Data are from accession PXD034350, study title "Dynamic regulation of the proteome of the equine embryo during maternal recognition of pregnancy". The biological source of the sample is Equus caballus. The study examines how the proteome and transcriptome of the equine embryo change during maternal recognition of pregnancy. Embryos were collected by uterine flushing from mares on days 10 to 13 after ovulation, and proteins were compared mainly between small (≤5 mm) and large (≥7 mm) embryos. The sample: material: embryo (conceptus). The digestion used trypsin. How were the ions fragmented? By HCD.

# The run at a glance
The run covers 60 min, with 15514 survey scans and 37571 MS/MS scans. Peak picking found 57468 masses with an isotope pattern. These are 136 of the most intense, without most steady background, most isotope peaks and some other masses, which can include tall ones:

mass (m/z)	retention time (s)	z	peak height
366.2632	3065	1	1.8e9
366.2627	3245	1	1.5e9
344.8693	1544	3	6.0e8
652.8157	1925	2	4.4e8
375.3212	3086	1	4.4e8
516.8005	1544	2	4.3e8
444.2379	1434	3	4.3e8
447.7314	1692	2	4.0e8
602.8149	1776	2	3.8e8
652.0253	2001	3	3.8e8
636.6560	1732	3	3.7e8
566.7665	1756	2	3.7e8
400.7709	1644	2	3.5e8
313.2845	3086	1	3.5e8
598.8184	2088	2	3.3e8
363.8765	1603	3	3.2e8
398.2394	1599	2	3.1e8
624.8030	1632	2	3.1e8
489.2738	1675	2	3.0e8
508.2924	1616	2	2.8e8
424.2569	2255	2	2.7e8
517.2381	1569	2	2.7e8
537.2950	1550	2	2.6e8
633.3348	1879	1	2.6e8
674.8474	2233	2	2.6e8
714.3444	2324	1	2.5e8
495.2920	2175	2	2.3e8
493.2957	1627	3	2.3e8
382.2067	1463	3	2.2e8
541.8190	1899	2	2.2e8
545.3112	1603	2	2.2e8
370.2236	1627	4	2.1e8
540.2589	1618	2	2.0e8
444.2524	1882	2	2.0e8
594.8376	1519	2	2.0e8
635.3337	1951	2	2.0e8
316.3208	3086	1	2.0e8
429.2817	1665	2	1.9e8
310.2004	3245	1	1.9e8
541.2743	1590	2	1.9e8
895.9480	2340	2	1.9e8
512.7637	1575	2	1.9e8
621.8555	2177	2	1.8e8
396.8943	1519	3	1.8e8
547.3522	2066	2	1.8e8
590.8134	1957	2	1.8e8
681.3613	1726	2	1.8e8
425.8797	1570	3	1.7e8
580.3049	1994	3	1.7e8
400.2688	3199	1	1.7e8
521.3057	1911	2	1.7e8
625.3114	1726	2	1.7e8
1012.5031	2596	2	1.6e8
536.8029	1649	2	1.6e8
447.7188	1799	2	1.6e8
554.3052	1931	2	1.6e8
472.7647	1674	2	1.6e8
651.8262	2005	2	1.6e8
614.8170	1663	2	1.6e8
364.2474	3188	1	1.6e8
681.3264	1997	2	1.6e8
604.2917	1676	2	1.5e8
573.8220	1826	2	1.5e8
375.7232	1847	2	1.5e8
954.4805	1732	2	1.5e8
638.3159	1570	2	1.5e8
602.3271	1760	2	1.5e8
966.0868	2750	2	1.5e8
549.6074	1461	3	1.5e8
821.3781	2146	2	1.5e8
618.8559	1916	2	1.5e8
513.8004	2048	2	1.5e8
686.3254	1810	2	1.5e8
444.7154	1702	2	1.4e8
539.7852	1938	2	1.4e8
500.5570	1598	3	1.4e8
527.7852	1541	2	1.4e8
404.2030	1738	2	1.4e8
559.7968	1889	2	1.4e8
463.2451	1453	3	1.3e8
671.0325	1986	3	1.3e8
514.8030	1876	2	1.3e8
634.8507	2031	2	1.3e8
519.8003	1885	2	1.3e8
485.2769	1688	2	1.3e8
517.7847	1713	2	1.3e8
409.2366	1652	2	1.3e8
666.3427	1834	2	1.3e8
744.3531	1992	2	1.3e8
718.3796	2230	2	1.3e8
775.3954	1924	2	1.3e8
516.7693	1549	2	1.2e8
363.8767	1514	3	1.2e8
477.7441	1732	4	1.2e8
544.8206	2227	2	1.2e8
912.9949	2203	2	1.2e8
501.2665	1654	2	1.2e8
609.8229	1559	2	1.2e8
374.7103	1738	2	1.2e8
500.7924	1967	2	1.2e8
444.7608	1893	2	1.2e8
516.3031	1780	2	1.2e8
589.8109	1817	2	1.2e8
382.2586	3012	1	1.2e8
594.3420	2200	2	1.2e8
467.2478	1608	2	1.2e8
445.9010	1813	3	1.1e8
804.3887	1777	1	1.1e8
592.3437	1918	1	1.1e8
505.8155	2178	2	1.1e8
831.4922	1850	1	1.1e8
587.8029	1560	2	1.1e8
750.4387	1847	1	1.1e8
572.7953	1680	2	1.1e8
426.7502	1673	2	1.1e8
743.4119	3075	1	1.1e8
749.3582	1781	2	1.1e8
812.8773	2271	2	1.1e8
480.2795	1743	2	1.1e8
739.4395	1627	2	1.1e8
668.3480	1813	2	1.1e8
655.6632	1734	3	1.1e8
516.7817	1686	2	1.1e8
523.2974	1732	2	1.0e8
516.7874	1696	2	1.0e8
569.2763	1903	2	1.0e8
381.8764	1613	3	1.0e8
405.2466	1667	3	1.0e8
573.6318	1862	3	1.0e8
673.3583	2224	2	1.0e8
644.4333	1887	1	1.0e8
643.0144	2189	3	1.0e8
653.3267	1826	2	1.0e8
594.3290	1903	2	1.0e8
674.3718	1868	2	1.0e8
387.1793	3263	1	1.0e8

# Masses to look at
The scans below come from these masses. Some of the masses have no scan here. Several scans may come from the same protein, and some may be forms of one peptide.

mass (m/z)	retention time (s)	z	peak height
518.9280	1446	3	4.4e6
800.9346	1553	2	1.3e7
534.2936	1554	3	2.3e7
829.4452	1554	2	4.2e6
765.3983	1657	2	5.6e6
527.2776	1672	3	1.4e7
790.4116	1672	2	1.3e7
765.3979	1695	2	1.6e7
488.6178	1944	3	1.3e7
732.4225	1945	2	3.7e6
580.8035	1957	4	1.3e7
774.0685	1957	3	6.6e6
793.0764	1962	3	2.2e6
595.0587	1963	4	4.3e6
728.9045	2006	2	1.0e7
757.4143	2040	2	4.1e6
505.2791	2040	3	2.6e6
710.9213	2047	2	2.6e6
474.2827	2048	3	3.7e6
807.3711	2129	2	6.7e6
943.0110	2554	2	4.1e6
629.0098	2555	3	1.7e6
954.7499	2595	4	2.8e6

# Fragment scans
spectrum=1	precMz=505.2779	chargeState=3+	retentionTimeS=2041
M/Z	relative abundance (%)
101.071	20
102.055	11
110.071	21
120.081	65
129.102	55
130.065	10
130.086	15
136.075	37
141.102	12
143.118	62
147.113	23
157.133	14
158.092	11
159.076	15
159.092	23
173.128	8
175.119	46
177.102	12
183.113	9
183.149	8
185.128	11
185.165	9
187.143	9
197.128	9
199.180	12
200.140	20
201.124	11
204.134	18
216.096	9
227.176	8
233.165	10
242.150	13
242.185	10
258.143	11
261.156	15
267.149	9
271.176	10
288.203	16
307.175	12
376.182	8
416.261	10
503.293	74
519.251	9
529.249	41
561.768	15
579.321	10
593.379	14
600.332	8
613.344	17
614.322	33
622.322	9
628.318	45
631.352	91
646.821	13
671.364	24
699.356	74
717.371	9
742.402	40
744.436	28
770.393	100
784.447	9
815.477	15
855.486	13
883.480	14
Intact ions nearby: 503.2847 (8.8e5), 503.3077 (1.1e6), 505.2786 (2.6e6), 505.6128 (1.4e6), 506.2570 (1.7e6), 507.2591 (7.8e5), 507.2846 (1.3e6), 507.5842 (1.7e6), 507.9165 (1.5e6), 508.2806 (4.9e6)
Sequence: (cam)-RWEVAALQSQLR
P(correct): 45%
Alternative assignments: RWE(cam)VAALQSQLR - 30%
From: Ubiquinol-cytochrome c reductase core protein 2 (UQCRC2, A0A3Q2HD59), if the peptide is right
Interpreted peaks under the best match:
101.07	imm Q
102.06	imm E
157.13	int AL-CO
158.09	y1-NH3+
159.09	imm W
175.12	y1+
185.13	int AL
216.10	int QS
242.15	int LQ
271.18	y2-NH3+
288.20	y2+
307.18	y5-H2O++
416.26	y3+
503.29	y4+
529.25	b3+
613.34	y5-H2O+
614.32	y5-NH3+
628.32	b4+
631.35	y5+
671.36	a5+
699.36	b5+
742.40	a6+
744.44	y6+
770.39	b6+
815.48	y7+
855.49	a7+
883.48	b7+

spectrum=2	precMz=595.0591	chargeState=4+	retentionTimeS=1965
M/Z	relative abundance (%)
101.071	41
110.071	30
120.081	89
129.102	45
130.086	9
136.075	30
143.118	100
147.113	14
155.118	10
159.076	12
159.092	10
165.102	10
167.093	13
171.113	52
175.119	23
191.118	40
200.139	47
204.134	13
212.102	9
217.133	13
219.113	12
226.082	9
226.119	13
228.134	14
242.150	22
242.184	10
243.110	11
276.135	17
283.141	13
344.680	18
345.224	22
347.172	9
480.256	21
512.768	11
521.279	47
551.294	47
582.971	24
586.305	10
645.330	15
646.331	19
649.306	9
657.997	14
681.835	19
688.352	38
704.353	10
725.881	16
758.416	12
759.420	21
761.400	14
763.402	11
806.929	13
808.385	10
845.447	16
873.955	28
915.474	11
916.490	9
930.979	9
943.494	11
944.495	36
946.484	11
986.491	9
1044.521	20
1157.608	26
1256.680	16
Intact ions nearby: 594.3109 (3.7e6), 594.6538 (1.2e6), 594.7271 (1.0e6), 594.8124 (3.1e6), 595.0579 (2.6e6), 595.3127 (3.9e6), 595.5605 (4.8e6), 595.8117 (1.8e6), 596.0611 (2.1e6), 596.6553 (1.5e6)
Sequence: AVAFQNPQAH(cam)VIENLHAAAYR
P(correct): 90%
From: Ubiquinol-cytochrome c reductase core protein 2 (UQCRC2, A0A3Q2HD59)
Interpreted peaks:
101.07	imm Q
110.07	imm H
120.08	imm F
136.08	imm Y
143.12	a2+
171.11	b2+
175.12	y1+
191.12	int AF-CO
200.14	int NL-CO
212.10	int NP
219.11	int AF
226.12	int PQ
228.13	int NL
242.15	b3+
243.11	int QN
276.14	int FQ
344.68	y6++
347.17	int AFQ
480.26	y4+
551.29	y5+
582.97	y15+++
688.35	y6+
725.88	y12++
761.40	y13++
845.45	b15++
873.96	y15++
915.47	y8+
930.98	y16++
986.49	y17-NH3++
1044.52	y9+
1157.61	y10+
1256.68	y11+

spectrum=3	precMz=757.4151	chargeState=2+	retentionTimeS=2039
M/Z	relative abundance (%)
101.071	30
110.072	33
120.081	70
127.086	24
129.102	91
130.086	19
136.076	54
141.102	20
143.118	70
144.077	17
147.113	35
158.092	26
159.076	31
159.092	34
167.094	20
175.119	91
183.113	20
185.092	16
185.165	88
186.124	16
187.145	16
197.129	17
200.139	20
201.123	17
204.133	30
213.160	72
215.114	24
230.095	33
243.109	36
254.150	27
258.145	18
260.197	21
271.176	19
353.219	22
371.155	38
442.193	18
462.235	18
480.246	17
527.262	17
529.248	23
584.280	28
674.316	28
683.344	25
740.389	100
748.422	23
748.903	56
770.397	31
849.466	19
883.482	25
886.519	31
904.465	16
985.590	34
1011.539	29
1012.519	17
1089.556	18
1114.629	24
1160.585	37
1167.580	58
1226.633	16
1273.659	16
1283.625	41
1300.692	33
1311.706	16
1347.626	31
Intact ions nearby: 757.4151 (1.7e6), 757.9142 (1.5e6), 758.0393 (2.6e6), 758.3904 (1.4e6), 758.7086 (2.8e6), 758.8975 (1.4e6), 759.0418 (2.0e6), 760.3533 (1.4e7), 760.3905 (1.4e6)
Sequence: (cam)-RWEVAALQSQLR
P(correct): 80%
From: Ubiquinol-cytochrome c reductase core protein 2 (UQCRC2, A0A3Q2HD59), if the peptide is right
Interpreted peaks:
101.07	imm Q
158.09	y1-NH3+
159.09	imm W
175.12	y1+
271.18	y2-NH3+
529.25	b3+
748.42	precursor-H2O++
748.90	precursor-NH3++
770.40	b6+
883.48	b7+
886.52	y8+
985.59	y9+
1011.54	b8+
1114.63	y10+
1226.63	b10+
1300.69	y11+

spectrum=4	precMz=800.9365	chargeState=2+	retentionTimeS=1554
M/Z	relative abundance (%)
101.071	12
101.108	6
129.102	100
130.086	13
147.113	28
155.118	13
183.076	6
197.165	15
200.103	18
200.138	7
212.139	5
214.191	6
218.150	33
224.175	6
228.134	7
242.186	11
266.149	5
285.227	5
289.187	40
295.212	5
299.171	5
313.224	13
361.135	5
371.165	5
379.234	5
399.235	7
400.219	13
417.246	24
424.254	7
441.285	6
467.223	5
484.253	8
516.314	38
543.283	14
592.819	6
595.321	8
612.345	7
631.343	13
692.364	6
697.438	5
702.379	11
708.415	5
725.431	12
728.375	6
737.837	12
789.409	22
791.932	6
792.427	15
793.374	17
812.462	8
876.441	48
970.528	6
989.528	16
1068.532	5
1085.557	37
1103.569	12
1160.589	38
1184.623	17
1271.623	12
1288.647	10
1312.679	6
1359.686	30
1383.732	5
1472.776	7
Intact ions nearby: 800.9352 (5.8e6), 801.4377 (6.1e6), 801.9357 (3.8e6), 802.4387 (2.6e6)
Sequence: KIAQGNLSSADVQAAK
P(correct): 99%
From: Ubiquinol-cytochrome c reductase core protein 2 (UQCRC2, A0A3Q2HD59)
Interpreted peaks:
101.07	imm Q
101.11	a1+
129.10	y1-H2O+
130.09	y1-NH3+
147.11	y1+
200.10	int AQ
200.14	y2-H2O+
214.19	a2+
218.15	y2+
224.18	b2-H2O+
228.13	int NL
242.19	b2+
285.23	a3+
289.19	y3+
295.21	b3-H2O+
299.17	int VQA
313.22	b3+
361.14	int SSAD
371.17	int AQGN
399.24	y4-H2O+
400.22	y4-NH3+
417.25	y4+
424.25	b4-NH3+
441.29	b4+
516.31	y5+
543.28	b11++
592.82	b12++
595.32	b6-NH3+
612.35	b6+
631.34	y6+
692.36	b14++
697.44	a7+
702.38	y7+
725.43	b7+
728.38	y15-NH3++
789.41	y8+
791.93	precursor-H2O++
792.43	precursor-NH3++
812.46	b8+
876.44	y9+
970.53	b10+
989.53	y10+
1068.53	b11-NH3+
1085.56	b11+
1103.57	y11+
1160.59	y12+
1184.62	b12+
1271.62	y13-NH3+
1288.65	y13+
1312.68	b13+
1359.69	y14+
1383.73	b14+
1472.78	y15+

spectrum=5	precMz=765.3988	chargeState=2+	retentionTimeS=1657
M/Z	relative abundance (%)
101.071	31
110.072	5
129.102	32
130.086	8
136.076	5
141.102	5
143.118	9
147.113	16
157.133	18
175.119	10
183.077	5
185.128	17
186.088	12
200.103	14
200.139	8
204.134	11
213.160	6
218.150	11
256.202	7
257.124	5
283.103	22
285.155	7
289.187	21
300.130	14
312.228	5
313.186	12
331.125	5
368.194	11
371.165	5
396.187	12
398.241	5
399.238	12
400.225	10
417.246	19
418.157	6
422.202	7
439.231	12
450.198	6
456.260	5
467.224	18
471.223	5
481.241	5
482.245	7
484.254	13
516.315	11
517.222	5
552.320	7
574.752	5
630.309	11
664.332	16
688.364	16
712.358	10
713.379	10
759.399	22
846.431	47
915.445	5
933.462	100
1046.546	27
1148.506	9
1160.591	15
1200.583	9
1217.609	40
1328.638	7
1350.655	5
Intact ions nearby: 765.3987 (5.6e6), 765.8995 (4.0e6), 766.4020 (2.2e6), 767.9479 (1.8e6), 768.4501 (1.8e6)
Compared with scan 4, the neutral mass is about 71.08 Da lighter. Shared peaks include scan 4's y1+, y2+, y3+, y4+ and y5+.
Sequence: IAQGNLSSAD(cam)VQAAK
P(correct): 90%
From: Ubiquinol-cytochrome c reductase core protein 2 (UQCRC2, A0A3Q2HD59)
Interpreted peaks:
101.07	imm Q
129.10	y1-H2O+
130.09	y1-NH3+
147.11	y1+
157.13	a2+
185.13	b2+
186.09	int QG
200.10	int AQ
200.14	y2-H2O+
218.15	y2+
257.12	int AQG
285.16	int GNL
289.19	y3+
300.13	int QGN
313.19	b3+
331.13	int SAD(cam)
371.17	int AQGN
417.25	y4+
418.16	int SSAD(cam)
467.22	b5-NH3+
471.22	int AD(cam)VQ
484.25	b5+
516.32	y5+
664.33	y13-H2O++
688.36	y6+
759.40	y7+
846.43	y8+
915.45	y9-H2O+
933.46	y9+
1046.55	y10+
1160.59	y11+
1200.58	y12-NH3+
1217.61	y12+
1328.64	y13-NH3+

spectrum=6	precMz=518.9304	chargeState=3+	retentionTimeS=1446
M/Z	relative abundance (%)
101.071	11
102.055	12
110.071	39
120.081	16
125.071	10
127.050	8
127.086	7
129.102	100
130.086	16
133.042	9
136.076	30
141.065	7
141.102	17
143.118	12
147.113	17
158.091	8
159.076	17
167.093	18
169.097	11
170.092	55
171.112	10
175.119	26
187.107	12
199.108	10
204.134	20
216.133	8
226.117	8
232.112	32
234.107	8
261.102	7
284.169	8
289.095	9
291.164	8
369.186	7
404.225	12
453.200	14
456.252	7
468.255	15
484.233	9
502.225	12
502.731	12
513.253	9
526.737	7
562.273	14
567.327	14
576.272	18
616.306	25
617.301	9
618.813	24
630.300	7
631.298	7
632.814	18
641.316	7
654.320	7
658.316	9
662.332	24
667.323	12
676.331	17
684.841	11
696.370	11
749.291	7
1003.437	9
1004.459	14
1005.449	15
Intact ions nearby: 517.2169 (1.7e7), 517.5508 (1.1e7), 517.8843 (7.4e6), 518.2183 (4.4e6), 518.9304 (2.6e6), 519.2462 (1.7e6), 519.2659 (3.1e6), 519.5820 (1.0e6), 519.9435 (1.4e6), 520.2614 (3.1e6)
Sequence: RPDVVENQPDAASR isolated at M+1
P(correct): 80%
From: Methionine adenosyltransferase 2 subunit beta (MAT2B, A0A3Q2GW29), if the peptide is right
Interpreted peaks:
101.07	imm Q
102.06	imm E
158.09	y1-NH3+
175.12	y1+
226.12	b4-NH3++
284.17	b5++
369.19	b3+
404.23	y4+
468.26	b4+
502.23	y5-NH3+
567.33	b5+
616.31	y6+
696.37	b6+

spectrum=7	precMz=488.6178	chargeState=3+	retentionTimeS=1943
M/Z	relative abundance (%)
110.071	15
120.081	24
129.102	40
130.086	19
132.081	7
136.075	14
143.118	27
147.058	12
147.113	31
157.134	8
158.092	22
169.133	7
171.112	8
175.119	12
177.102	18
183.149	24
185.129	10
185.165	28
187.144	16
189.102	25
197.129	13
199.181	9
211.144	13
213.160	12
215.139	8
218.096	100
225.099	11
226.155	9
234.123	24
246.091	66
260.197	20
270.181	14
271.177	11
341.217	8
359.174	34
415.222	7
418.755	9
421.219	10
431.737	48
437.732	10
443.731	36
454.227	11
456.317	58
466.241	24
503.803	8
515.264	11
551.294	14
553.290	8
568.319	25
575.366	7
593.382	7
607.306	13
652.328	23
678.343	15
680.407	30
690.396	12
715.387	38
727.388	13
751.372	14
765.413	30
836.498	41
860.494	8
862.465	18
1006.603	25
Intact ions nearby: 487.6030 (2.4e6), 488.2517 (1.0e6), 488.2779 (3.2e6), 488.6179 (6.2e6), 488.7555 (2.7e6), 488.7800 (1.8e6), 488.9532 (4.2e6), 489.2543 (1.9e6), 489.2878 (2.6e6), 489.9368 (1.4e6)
Sequence: (carb)-MALVGLGVSHPVLK
P(correct): 85%
From: Ubiquinol-cytochrome c reductase core protein 2 (UQCRC2, A0A3Q2HD59)
Interpreted peaks:
110.07	imm H
129.10	y1-H2O+
130.09	y1-NH3+
147.06	a1+
147.11	y1+
218.10	a2+
246.09	b2+
260.20	y2+
270.18	int LVG
341.22	int ALVG
359.17	b3+
418.76	y8++
421.22	int VSHP
456.32	y4+
503.80	y10++
515.26	b5+
553.29	b11++
593.38	y5+
680.41	y6+
836.50	y8+
1006.60	y10+

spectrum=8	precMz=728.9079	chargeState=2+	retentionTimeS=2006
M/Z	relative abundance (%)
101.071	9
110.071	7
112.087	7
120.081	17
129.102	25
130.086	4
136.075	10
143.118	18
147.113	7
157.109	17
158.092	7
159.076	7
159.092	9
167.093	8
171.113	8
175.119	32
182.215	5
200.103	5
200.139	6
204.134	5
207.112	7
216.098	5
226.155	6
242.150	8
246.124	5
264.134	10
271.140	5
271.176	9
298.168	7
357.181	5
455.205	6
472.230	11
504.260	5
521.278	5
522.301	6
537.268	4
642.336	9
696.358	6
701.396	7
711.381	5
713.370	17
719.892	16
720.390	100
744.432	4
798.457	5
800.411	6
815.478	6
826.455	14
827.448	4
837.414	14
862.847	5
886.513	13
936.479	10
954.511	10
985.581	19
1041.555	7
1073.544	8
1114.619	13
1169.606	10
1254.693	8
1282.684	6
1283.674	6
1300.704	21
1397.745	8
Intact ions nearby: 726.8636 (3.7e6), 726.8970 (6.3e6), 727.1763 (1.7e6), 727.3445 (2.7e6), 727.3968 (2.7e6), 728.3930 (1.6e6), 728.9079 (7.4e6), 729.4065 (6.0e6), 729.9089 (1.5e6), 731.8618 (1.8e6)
Sequence: RWEVAALQSQLR
P(correct): 90%
From: Ubiquinol-cytochrome c reductase core protein 2 (UQCRC2, A0A3Q2HD59)
Interpreted peaks:
101.07	imm Q
112.09	imm R-NH3
143.12	int VA-CO
157.11	y1-H2O+
158.09	y1-NH3+
159.09	imm W
171.11	int VA
175.12	y1+
216.10	int QS
242.15	int LQ
271.18	y2-NH3+
455.21	b3-NH3+
472.23	b3+
521.28	b9++
642.34	b5+
696.36	b6-NH3+
713.37	b6+
719.89	precursor-H2O++
720.39	precursor-NH3++
744.43	y6+
798.46	y7-NH3+
815.48	y7+
826.46	b7+
886.51	y8+
954.51	b8+
985.58	y9+
1041.56	b9+
1114.62	y10+
1169.61	b10+
1254.69	a11+
1282.68	b11+
1283.67	y11-NH3+
1300.70	y11+

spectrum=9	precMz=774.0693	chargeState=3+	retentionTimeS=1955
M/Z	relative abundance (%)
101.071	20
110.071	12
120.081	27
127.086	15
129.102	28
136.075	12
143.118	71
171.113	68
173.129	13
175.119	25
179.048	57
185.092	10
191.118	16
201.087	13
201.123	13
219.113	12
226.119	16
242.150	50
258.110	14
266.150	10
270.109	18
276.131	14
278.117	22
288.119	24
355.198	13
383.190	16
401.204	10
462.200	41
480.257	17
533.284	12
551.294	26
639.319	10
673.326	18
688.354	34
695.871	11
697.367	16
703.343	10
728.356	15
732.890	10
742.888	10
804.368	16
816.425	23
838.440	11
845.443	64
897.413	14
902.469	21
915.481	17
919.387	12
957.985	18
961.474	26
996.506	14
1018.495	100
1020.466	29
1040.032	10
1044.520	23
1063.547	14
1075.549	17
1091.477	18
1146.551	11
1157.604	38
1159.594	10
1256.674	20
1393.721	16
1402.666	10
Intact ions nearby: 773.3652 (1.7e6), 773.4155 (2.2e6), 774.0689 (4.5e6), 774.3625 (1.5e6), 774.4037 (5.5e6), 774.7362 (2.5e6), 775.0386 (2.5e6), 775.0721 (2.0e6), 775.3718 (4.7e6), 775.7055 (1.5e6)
Compared with scan 2, the neutral mass is about 57.02 Da lighter. The peaks in common include scan 2's y1+, y4+, y5+, y6+, y8+, y9+, y10+ and y11+. Moved by the same mass, divided by the ion's charge: that scan's y12++ to 697.37, y13++ to 732.89, y15++ to 845.44, y16++ to 902.47.
Sequence: AVAFQNPQAHVIENLHAAAYR
P(correct): 99%
From: Ubiquinol-cytochrome c reductase core protein 2 (UQCRC2, A0A3Q2HD59)
Interpreted peaks:
101.07	imm Q
110.07	imm H
120.08	imm F
136.08	imm Y
143.12	a2+
171.11	b2+
175.12	y1+
191.12	int AF-CO
219.11	int AF
226.12	int PQ
242.15	b3+
480.26	y4+
533.28	int PQAHV
551.29	y5+
688.35	y6+
697.37	y12++
732.89	y13++
845.44	y15++
902.47	y16++
915.48	y8+
957.99	y17-NH3++
1040.03	y18++
1044.52	y9+
1075.55	y19++
1157.60	y10+
1256.67	y11+
1393.72	y12+

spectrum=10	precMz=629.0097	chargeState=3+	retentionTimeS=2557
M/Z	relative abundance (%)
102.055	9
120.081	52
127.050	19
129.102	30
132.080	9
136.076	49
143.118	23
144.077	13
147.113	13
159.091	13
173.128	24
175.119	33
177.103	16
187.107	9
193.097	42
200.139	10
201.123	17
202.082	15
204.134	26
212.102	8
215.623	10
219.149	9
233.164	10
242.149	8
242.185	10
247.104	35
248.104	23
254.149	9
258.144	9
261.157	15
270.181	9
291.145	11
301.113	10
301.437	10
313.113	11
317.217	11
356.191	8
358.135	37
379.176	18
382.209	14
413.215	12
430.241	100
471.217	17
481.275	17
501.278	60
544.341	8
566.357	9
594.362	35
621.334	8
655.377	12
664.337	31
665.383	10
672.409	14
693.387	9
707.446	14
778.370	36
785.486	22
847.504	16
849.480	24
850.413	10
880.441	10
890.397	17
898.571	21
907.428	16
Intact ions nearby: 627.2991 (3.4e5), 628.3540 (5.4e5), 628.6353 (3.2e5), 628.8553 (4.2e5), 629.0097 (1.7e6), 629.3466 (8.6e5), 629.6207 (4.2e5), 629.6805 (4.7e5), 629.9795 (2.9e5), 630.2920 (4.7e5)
Sequence: LPNGLVIASLENYAPASR
P(correct): 99%
From: Ubiquinol-cytochrome c reductase core protein 2 (UQCRC2, A0A3Q2HD59)
Interpreted peaks:
102.06	imm E
136.08	imm Y
175.12	y1+
215.62	y4++
270.18	int GLV
382.21	b4+
413.22	y4-NH3+
430.24	y4+
481.28	int PNGLV
501.28	y5+
594.36	b6+
664.34	y6+
707.45	b7+
847.50	b9-H2O+
890.40	y8-NH3+
907.43	y8+

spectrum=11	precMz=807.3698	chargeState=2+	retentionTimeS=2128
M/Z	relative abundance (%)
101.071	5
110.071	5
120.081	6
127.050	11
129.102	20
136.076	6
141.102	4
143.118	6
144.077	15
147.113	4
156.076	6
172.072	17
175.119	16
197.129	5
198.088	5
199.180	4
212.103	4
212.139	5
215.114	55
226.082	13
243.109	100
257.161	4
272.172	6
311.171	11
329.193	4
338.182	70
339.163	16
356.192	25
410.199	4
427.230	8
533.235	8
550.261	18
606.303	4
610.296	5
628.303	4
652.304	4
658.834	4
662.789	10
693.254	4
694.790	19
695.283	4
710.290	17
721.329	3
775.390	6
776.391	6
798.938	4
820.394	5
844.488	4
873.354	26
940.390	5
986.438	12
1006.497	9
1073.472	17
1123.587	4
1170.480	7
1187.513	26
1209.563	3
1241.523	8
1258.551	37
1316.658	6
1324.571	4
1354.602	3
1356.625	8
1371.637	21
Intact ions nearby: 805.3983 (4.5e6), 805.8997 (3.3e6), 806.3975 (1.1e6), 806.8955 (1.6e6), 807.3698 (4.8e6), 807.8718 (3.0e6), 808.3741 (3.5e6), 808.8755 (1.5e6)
Sequence: (cam)-NALANSLYC(cam)PDYR
P(correct): 85%
From: Ubiquinol-cytochrome c reductase core protein 2 (UQCRC2, A0A3Q2HD59)
Interpreted peaks:
136.08	imm Y
144.08	a1+
172.07	b1+
175.12	y1+
215.11	a2+
226.08	b2-NH3+
243.11	b2+
338.18	y2+
339.16	b3-NH3+
356.19	b3+
410.20	b4-NH3+
427.23	b4+
533.24	y4-NH3+
550.26	y4+
610.30	b6-H2O+
628.30	b6+
710.29	y5+
873.35	y6+
986.44	y7+
1073.47	y8+
1170.48	y9-NH3+
1187.51	y9+
1241.52	y10-NH3+
1258.55	y10+
1354.60	y11-NH3+
1371.64	y11+

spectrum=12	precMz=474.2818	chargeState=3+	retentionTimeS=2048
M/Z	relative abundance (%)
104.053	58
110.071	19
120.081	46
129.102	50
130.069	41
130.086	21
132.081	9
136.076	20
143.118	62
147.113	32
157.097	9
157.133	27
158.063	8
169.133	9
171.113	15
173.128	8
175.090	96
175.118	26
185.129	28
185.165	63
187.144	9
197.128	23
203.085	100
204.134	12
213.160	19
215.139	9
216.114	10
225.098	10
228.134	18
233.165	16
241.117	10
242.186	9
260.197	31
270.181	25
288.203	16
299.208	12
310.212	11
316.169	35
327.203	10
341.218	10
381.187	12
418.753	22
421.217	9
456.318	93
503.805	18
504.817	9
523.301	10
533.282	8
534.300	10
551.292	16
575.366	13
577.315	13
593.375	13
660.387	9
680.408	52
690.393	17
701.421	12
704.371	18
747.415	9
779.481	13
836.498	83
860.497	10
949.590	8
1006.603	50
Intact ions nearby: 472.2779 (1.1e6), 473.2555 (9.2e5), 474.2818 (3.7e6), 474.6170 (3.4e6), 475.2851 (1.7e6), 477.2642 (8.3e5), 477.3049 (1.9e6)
Relative to scan 7, this peptide measures about 43.01 Da lighter. Recurring here: that scan's y2+, y4+, y5+, y6+, y8+, y8++, y10+ and y10++. Moved by the same mass: that scan's b2+ to 203.09, b3+ to 316.17.
Sequence: MALVGLGVSHPVLK
P(correct): 99%
From: Ubiquinol-cytochrome c reductase core protein 2 (UQCRC2, A0A3Q2HD59)
Interpreted peaks:
104.05	imm M
110.07	imm H
129.10	y1-H2O+
130.09	y1-NH3+
143.12	int GL-CO
147.11	y1+
157.10	int VG
157.13	int AL-CO
169.13	int PV-CO
171.11	int GL
175.09	a2+
185.13	int AL
185.17	int LV-CO
197.13	int PV
203.09	b2+
213.16	int LV
225.10	int SH
228.13	int GLG
242.19	y2-H2O+
260.20	y2+
270.18	int LVG
310.21	int PVL
316.17	b3+
327.20	int VGLG
341.22	int ALVG
381.19	int GVSH
418.75	y8++
421.22	int VSHP
456.32	y4+
503.81	y10++
593.38	y5+
680.41	y6+
779.48	y7+
836.50	y8+
949.59	y9+
1006.60	y10+

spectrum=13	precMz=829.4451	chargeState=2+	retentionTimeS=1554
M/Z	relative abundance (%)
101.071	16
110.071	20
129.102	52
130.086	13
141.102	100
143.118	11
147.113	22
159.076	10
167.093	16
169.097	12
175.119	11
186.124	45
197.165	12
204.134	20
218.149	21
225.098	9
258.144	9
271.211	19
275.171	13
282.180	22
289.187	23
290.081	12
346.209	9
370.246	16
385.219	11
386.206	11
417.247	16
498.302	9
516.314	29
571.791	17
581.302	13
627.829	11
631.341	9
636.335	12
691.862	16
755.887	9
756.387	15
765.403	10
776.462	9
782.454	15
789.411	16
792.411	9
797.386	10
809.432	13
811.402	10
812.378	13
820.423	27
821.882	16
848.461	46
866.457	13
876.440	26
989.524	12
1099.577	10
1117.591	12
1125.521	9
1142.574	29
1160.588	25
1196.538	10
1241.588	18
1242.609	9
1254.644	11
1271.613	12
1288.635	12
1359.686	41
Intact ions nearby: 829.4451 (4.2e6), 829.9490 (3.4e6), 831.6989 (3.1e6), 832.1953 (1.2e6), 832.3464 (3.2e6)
Relative to scan 4, the neutral mass is about 57.02 Da heavier. Recurring here: scan 4's y5+, y6+, y8+, y9+, y10+, y12+, y13+ and y14+. Shifted by that mass, divided by the ion's charge: that scan's b3+ to 370.25, b4+ to 498.30, b7+ to 782.45, b11+ to 1142.57, b11++ to 571.79.
Sequence: (cam)-KIAQGNLSSADVQAAK
P(correct): 70%
Alternative assignments: K(cam)IAQGNLSSADVQAAK - 5%
From: Ubiquinol-cytochrome c reductase core protein 2 (UQCRC2, A0A3Q2HD59), if the peptide is right
Interpreted peaks under the best match:
101.07	imm Q
129.10	y1-H2O+
130.09	y1-NH3+
147.11	y1+
159.08	int SA
186.12	b1+
218.15	y2+
271.21	a2+
282.18	b2-NH3+
289.19	y3+
370.25	b3+
386.21	y8-H2O++
417.25	y4+
498.30	b4+
516.31	y5+
571.79	b11++
631.34	y6+
756.39	b15++
782.45	b7+
789.41	y8+
876.44	y9+
989.52	y10+
1142.57	b11+
1160.59	y12+
1271.61	y13-NH3+
1288.64	y13+
1359.69	y14+

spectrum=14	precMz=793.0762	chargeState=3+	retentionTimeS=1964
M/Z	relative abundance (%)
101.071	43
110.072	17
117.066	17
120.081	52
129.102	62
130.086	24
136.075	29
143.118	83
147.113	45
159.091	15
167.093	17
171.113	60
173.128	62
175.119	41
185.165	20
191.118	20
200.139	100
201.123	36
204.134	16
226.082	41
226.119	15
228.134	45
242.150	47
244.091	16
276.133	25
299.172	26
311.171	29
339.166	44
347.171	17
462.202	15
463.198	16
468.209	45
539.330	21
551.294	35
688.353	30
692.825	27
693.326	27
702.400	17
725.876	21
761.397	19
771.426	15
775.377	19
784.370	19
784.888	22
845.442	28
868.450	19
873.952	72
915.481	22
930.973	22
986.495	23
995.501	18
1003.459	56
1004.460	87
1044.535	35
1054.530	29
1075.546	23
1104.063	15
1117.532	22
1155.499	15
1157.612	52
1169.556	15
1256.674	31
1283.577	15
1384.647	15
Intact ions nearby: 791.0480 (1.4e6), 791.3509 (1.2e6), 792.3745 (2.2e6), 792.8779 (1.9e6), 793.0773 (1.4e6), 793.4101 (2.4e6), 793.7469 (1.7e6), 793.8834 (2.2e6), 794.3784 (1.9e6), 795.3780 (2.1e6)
Same neutral mass as scan 2, in a different charge state and at about the same time. Recurring here: scan 2's y8+, y9+, y10+, y11+, y12++, y13++, y15++ and y16++.
Sequence: AVAFQNPQAH(cam)VIENLHAAAYR
P(correct): 90%
From: Ubiquinol-cytochrome c reductase core protein 2 (UQCRC2, A0A3Q2HD59)
Interpreted peaks:
101.07	imm Q
110.07	imm H
120.08	imm F
136.08	imm Y
143.12	a2+
171.11	b2+
175.12	y1+
242.15	b3+
347.17	int AFQ
551.29	y5+
688.35	y6+
725.88	y12++
761.40	y13++
845.44	b15++
873.95	y15++
915.48	y8+
930.97	y16++
986.50	y17-NH3++
1044.54	y9+
1104.06	y19++
1157.61	y10+
1256.67	y11+

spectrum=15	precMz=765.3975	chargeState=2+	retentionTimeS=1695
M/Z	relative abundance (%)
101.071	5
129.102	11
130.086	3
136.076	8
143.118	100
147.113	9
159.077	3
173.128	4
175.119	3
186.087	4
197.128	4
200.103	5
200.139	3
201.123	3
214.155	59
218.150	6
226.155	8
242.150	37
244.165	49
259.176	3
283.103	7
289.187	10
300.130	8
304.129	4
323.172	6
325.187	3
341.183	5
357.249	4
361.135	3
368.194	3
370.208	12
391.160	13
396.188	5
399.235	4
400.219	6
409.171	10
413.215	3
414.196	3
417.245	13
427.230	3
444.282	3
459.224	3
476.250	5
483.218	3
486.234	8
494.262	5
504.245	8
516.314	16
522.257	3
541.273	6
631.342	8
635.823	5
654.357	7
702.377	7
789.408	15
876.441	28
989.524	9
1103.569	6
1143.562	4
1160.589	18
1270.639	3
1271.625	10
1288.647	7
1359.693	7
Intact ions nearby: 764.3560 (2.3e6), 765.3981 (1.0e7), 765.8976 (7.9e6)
The same precursor as scan 5. A modification may sit on another residue here, which would move the fragments between the two sites. Recurring here: scan 5's y1+, y2+, y3+, y4+ and y5+.
Sequence: (cam)-IAQGNLSSADVQAAK
P(correct): 85%
From: Ubiquinol-cytochrome c reductase core protein 2 (UQCRC2, A0A3Q2HD59)
Interpreted peaks:
101.07	imm Q
129.10	y1-H2O+
130.09	y1-NH3+
143.12	a1+
147.11	y1+
159.08	int SA
186.09	int QG
200.10	int AQ
200.14	y2-H2O+
201.12	y2-NH3+
214.16	a2+
218.15	y2+
242.15	b2+
289.19	y3+
300.13	int QGN
361.14	int SSAD
370.21	b3+
399.24	y4-H2O+
400.22	y4-NH3+
413.22	int QGNL
414.20	int ADVQ
417.25	y4+
427.23	b4+
516.31	y5+
541.27	b5+
631.34	y6+
635.82	y13-H2O++
654.36	b6+
702.38	y7+
789.41	y8+
876.44	y9+
989.52	y10+
1103.57	y11+
1143.56	y12-NH3+
1160.59	y12+
1270.64	y13-H2O+
1271.63	y13-NH3+
1288.65	y13+
1359.69	y14+

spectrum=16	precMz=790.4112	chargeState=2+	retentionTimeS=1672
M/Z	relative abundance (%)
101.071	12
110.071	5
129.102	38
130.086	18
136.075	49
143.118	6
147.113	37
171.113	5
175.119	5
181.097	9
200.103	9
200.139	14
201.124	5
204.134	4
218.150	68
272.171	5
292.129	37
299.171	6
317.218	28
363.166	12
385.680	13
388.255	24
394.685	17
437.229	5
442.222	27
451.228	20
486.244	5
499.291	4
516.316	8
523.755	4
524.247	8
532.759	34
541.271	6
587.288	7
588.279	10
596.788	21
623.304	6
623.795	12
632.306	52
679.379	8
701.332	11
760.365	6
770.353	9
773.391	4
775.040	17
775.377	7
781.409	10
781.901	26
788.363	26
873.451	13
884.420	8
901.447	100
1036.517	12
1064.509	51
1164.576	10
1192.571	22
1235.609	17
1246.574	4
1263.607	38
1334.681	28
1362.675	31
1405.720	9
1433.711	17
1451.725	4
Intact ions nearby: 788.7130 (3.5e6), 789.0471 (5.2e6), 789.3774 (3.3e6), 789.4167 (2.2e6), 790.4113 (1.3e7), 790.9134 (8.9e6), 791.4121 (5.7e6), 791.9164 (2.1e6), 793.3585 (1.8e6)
Sequence: RGSNATNSLYQAVAK
P(correct): 99%
From: Ubiquinol-cytochrome c reductase core protein 2 (UQCRC2, A0A3Q2HD59)
Interpreted peaks:
101.07	imm Q
129.10	y1-H2O+
130.09	y1-NH3+
136.08	imm Y
143.12	int AV-CO
147.11	y1+
171.11	int AV
200.10	int QA
200.14	y2-H2O+
201.12	y2-NH3+
218.15	y2+
292.13	int YQ
299.17	int QAV
317.22	y3+
363.17	int YQA
385.68	b8-H2O++
388.26	y4+
394.69	b8++
442.22	b9-H2O++
451.23	b9++
486.24	b5+
499.29	y5-NH3+
516.32	y5+
523.76	b10-H2O++
524.25	b10-NH3++
532.76	b10++
587.29	b6+
588.28	b11-NH3++
596.79	b11++
623.30	b12-H2O++
623.80	b12-NH3++
632.31	b12++
679.38	y6+
701.33	b7+
760.37	a8+
770.35	b8-H2O+
781.41	precursor-H2O++
781.90	precursor-NH3++
788.36	b8+
873.45	a9+
884.42	b9-NH3+
901.45	b9+
1036.52	a10+
1064.51	b10+
1164.58	a11+
1192.57	b11+
1235.61	a12+
1246.57	b12-NH3+
1263.61	b12+
1334.68	a13+
1362.68	b13+
1405.72	a14+
1433.71	b14+

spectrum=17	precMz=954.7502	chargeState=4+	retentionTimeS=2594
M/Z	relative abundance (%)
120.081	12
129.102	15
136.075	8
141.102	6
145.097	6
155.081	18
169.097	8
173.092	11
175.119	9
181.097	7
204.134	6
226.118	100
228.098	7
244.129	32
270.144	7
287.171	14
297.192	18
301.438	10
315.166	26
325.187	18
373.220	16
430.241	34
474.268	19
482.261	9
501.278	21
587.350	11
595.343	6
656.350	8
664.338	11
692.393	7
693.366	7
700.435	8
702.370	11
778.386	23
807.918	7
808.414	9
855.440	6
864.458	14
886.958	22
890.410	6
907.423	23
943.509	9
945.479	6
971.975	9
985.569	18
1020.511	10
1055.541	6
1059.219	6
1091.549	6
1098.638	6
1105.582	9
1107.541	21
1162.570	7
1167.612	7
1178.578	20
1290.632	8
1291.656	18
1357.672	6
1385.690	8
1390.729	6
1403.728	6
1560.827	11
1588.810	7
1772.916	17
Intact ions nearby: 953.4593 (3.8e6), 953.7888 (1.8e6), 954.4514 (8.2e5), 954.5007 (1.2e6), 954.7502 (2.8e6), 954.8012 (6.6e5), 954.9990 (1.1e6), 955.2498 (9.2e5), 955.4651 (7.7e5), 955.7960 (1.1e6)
Sequence: ATAAPAGVPPHPQDLEFTKLPN(deam)GLVIASLENYAPASR isolated at M+2
P(correct): 90%
From: Ubiquinol-cytochrome c reductase core protein 2 (UQCRC2, A0A3Q2HD59)
Interpreted peaks:
120.08	imm F
136.08	imm Y
141.10	int AP-CO
145.10	a2+
155.08	b2-H2O+
169.10	int AP
173.09	b2+
175.12	y1+
226.12	b3-H2O+
244.13	b3+
287.17	a4+
315.17	b4+
325.19	int PAGV
430.24	y4+
482.26	int PN(deam)GLV
501.28	y5+
595.34	int PN(deam)GLVI
664.34	y6+
778.39	y7+
886.96	y17++
890.41	y8-NH3+
907.42	y8+
943.51	y18++
1020.51	y9+
1059.22	y29+++
1107.54	y10+
1178.58	y11+
1291.66	y12+
1390.73	y13+
1560.83	y15+
1772.92	y17+

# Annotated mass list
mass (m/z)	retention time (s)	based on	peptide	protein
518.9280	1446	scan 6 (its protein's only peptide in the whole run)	RPDVVENQPDAASR isolated at M+1 (uncertain)	MAT2B, if the peptide is right (rests on one peptide)
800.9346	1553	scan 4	KIAQGNLSSADVQAAK	UQCRC2
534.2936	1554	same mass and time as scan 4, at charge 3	KIAQGNLSSADVQAAK	UQCRC2
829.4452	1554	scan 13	(cam)-KIAQGNLSSADVQAAK (uncertain)	UQCRC2, if the peptide is right
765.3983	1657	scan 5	IAQGNLSSAD(cam)VQAAK	UQCRC2
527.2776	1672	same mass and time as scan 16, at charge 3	RGSNATNSLYQAVAK	UQCRC2
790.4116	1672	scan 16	RGSNATNSLYQAVAK	UQCRC2
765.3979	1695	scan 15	(cam)-IAQGNLSSADVQAAK	UQCRC2
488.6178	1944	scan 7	(carb)-MALVGLGVSHPVLK	UQCRC2
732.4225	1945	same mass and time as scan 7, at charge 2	(carb)-MALVGLGVSHPVLK	UQCRC2
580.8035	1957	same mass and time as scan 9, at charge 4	AVAFQNPQAHVIENLHAAAYR	UQCRC2
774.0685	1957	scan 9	AVAFQNPQAHVIENLHAAAYR	UQCRC2
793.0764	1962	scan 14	AVAFQNPQAH(cam)VIENLHAAAYR	UQCRC2
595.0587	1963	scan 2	AVAFQNPQAH(cam)VIENLHAAAYR	UQCRC2
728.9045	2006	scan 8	RWEVAALQSQLR	UQCRC2
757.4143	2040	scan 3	(cam)-RWEVAALQSQLR (uncertain)	UQCRC2, if the peptide is right
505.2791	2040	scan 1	(cam)-RWEVAALQSQLR (only a guess)	UQCRC2, if the peptide is right
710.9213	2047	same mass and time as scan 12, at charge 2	MALVGLGVSHPVLK	UQCRC2
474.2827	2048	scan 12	MALVGLGVSHPVLK	UQCRC2
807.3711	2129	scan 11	(cam)-NALANSLYC(cam)PDYR	UQCRC2
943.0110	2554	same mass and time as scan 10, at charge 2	LPNGLVIASLENYAPASR	UQCRC2
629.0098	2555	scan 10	LPNGLVIASLENYAPASR	UQCRC2
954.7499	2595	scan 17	ATAAPAGVPPHPQDLEFTKLPN(deam)GLVIASLENYAPASR isolated at M+2	UQCRC2

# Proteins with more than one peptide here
- Scans 2, 4, 5, 7, 8, 9, 10, 11, 12, 14, 15, 16 and 17: 9 peptides of Ubiquinol-cytochrome c reductase core protein 2 (UQCRC2, A0A3Q2HD59). These scans cover residues 24-60, 148-159, 163-196, 218-231, 301-315 and 360-375 of its 459 residues. Scans 1, 3 and 13 may belong here too.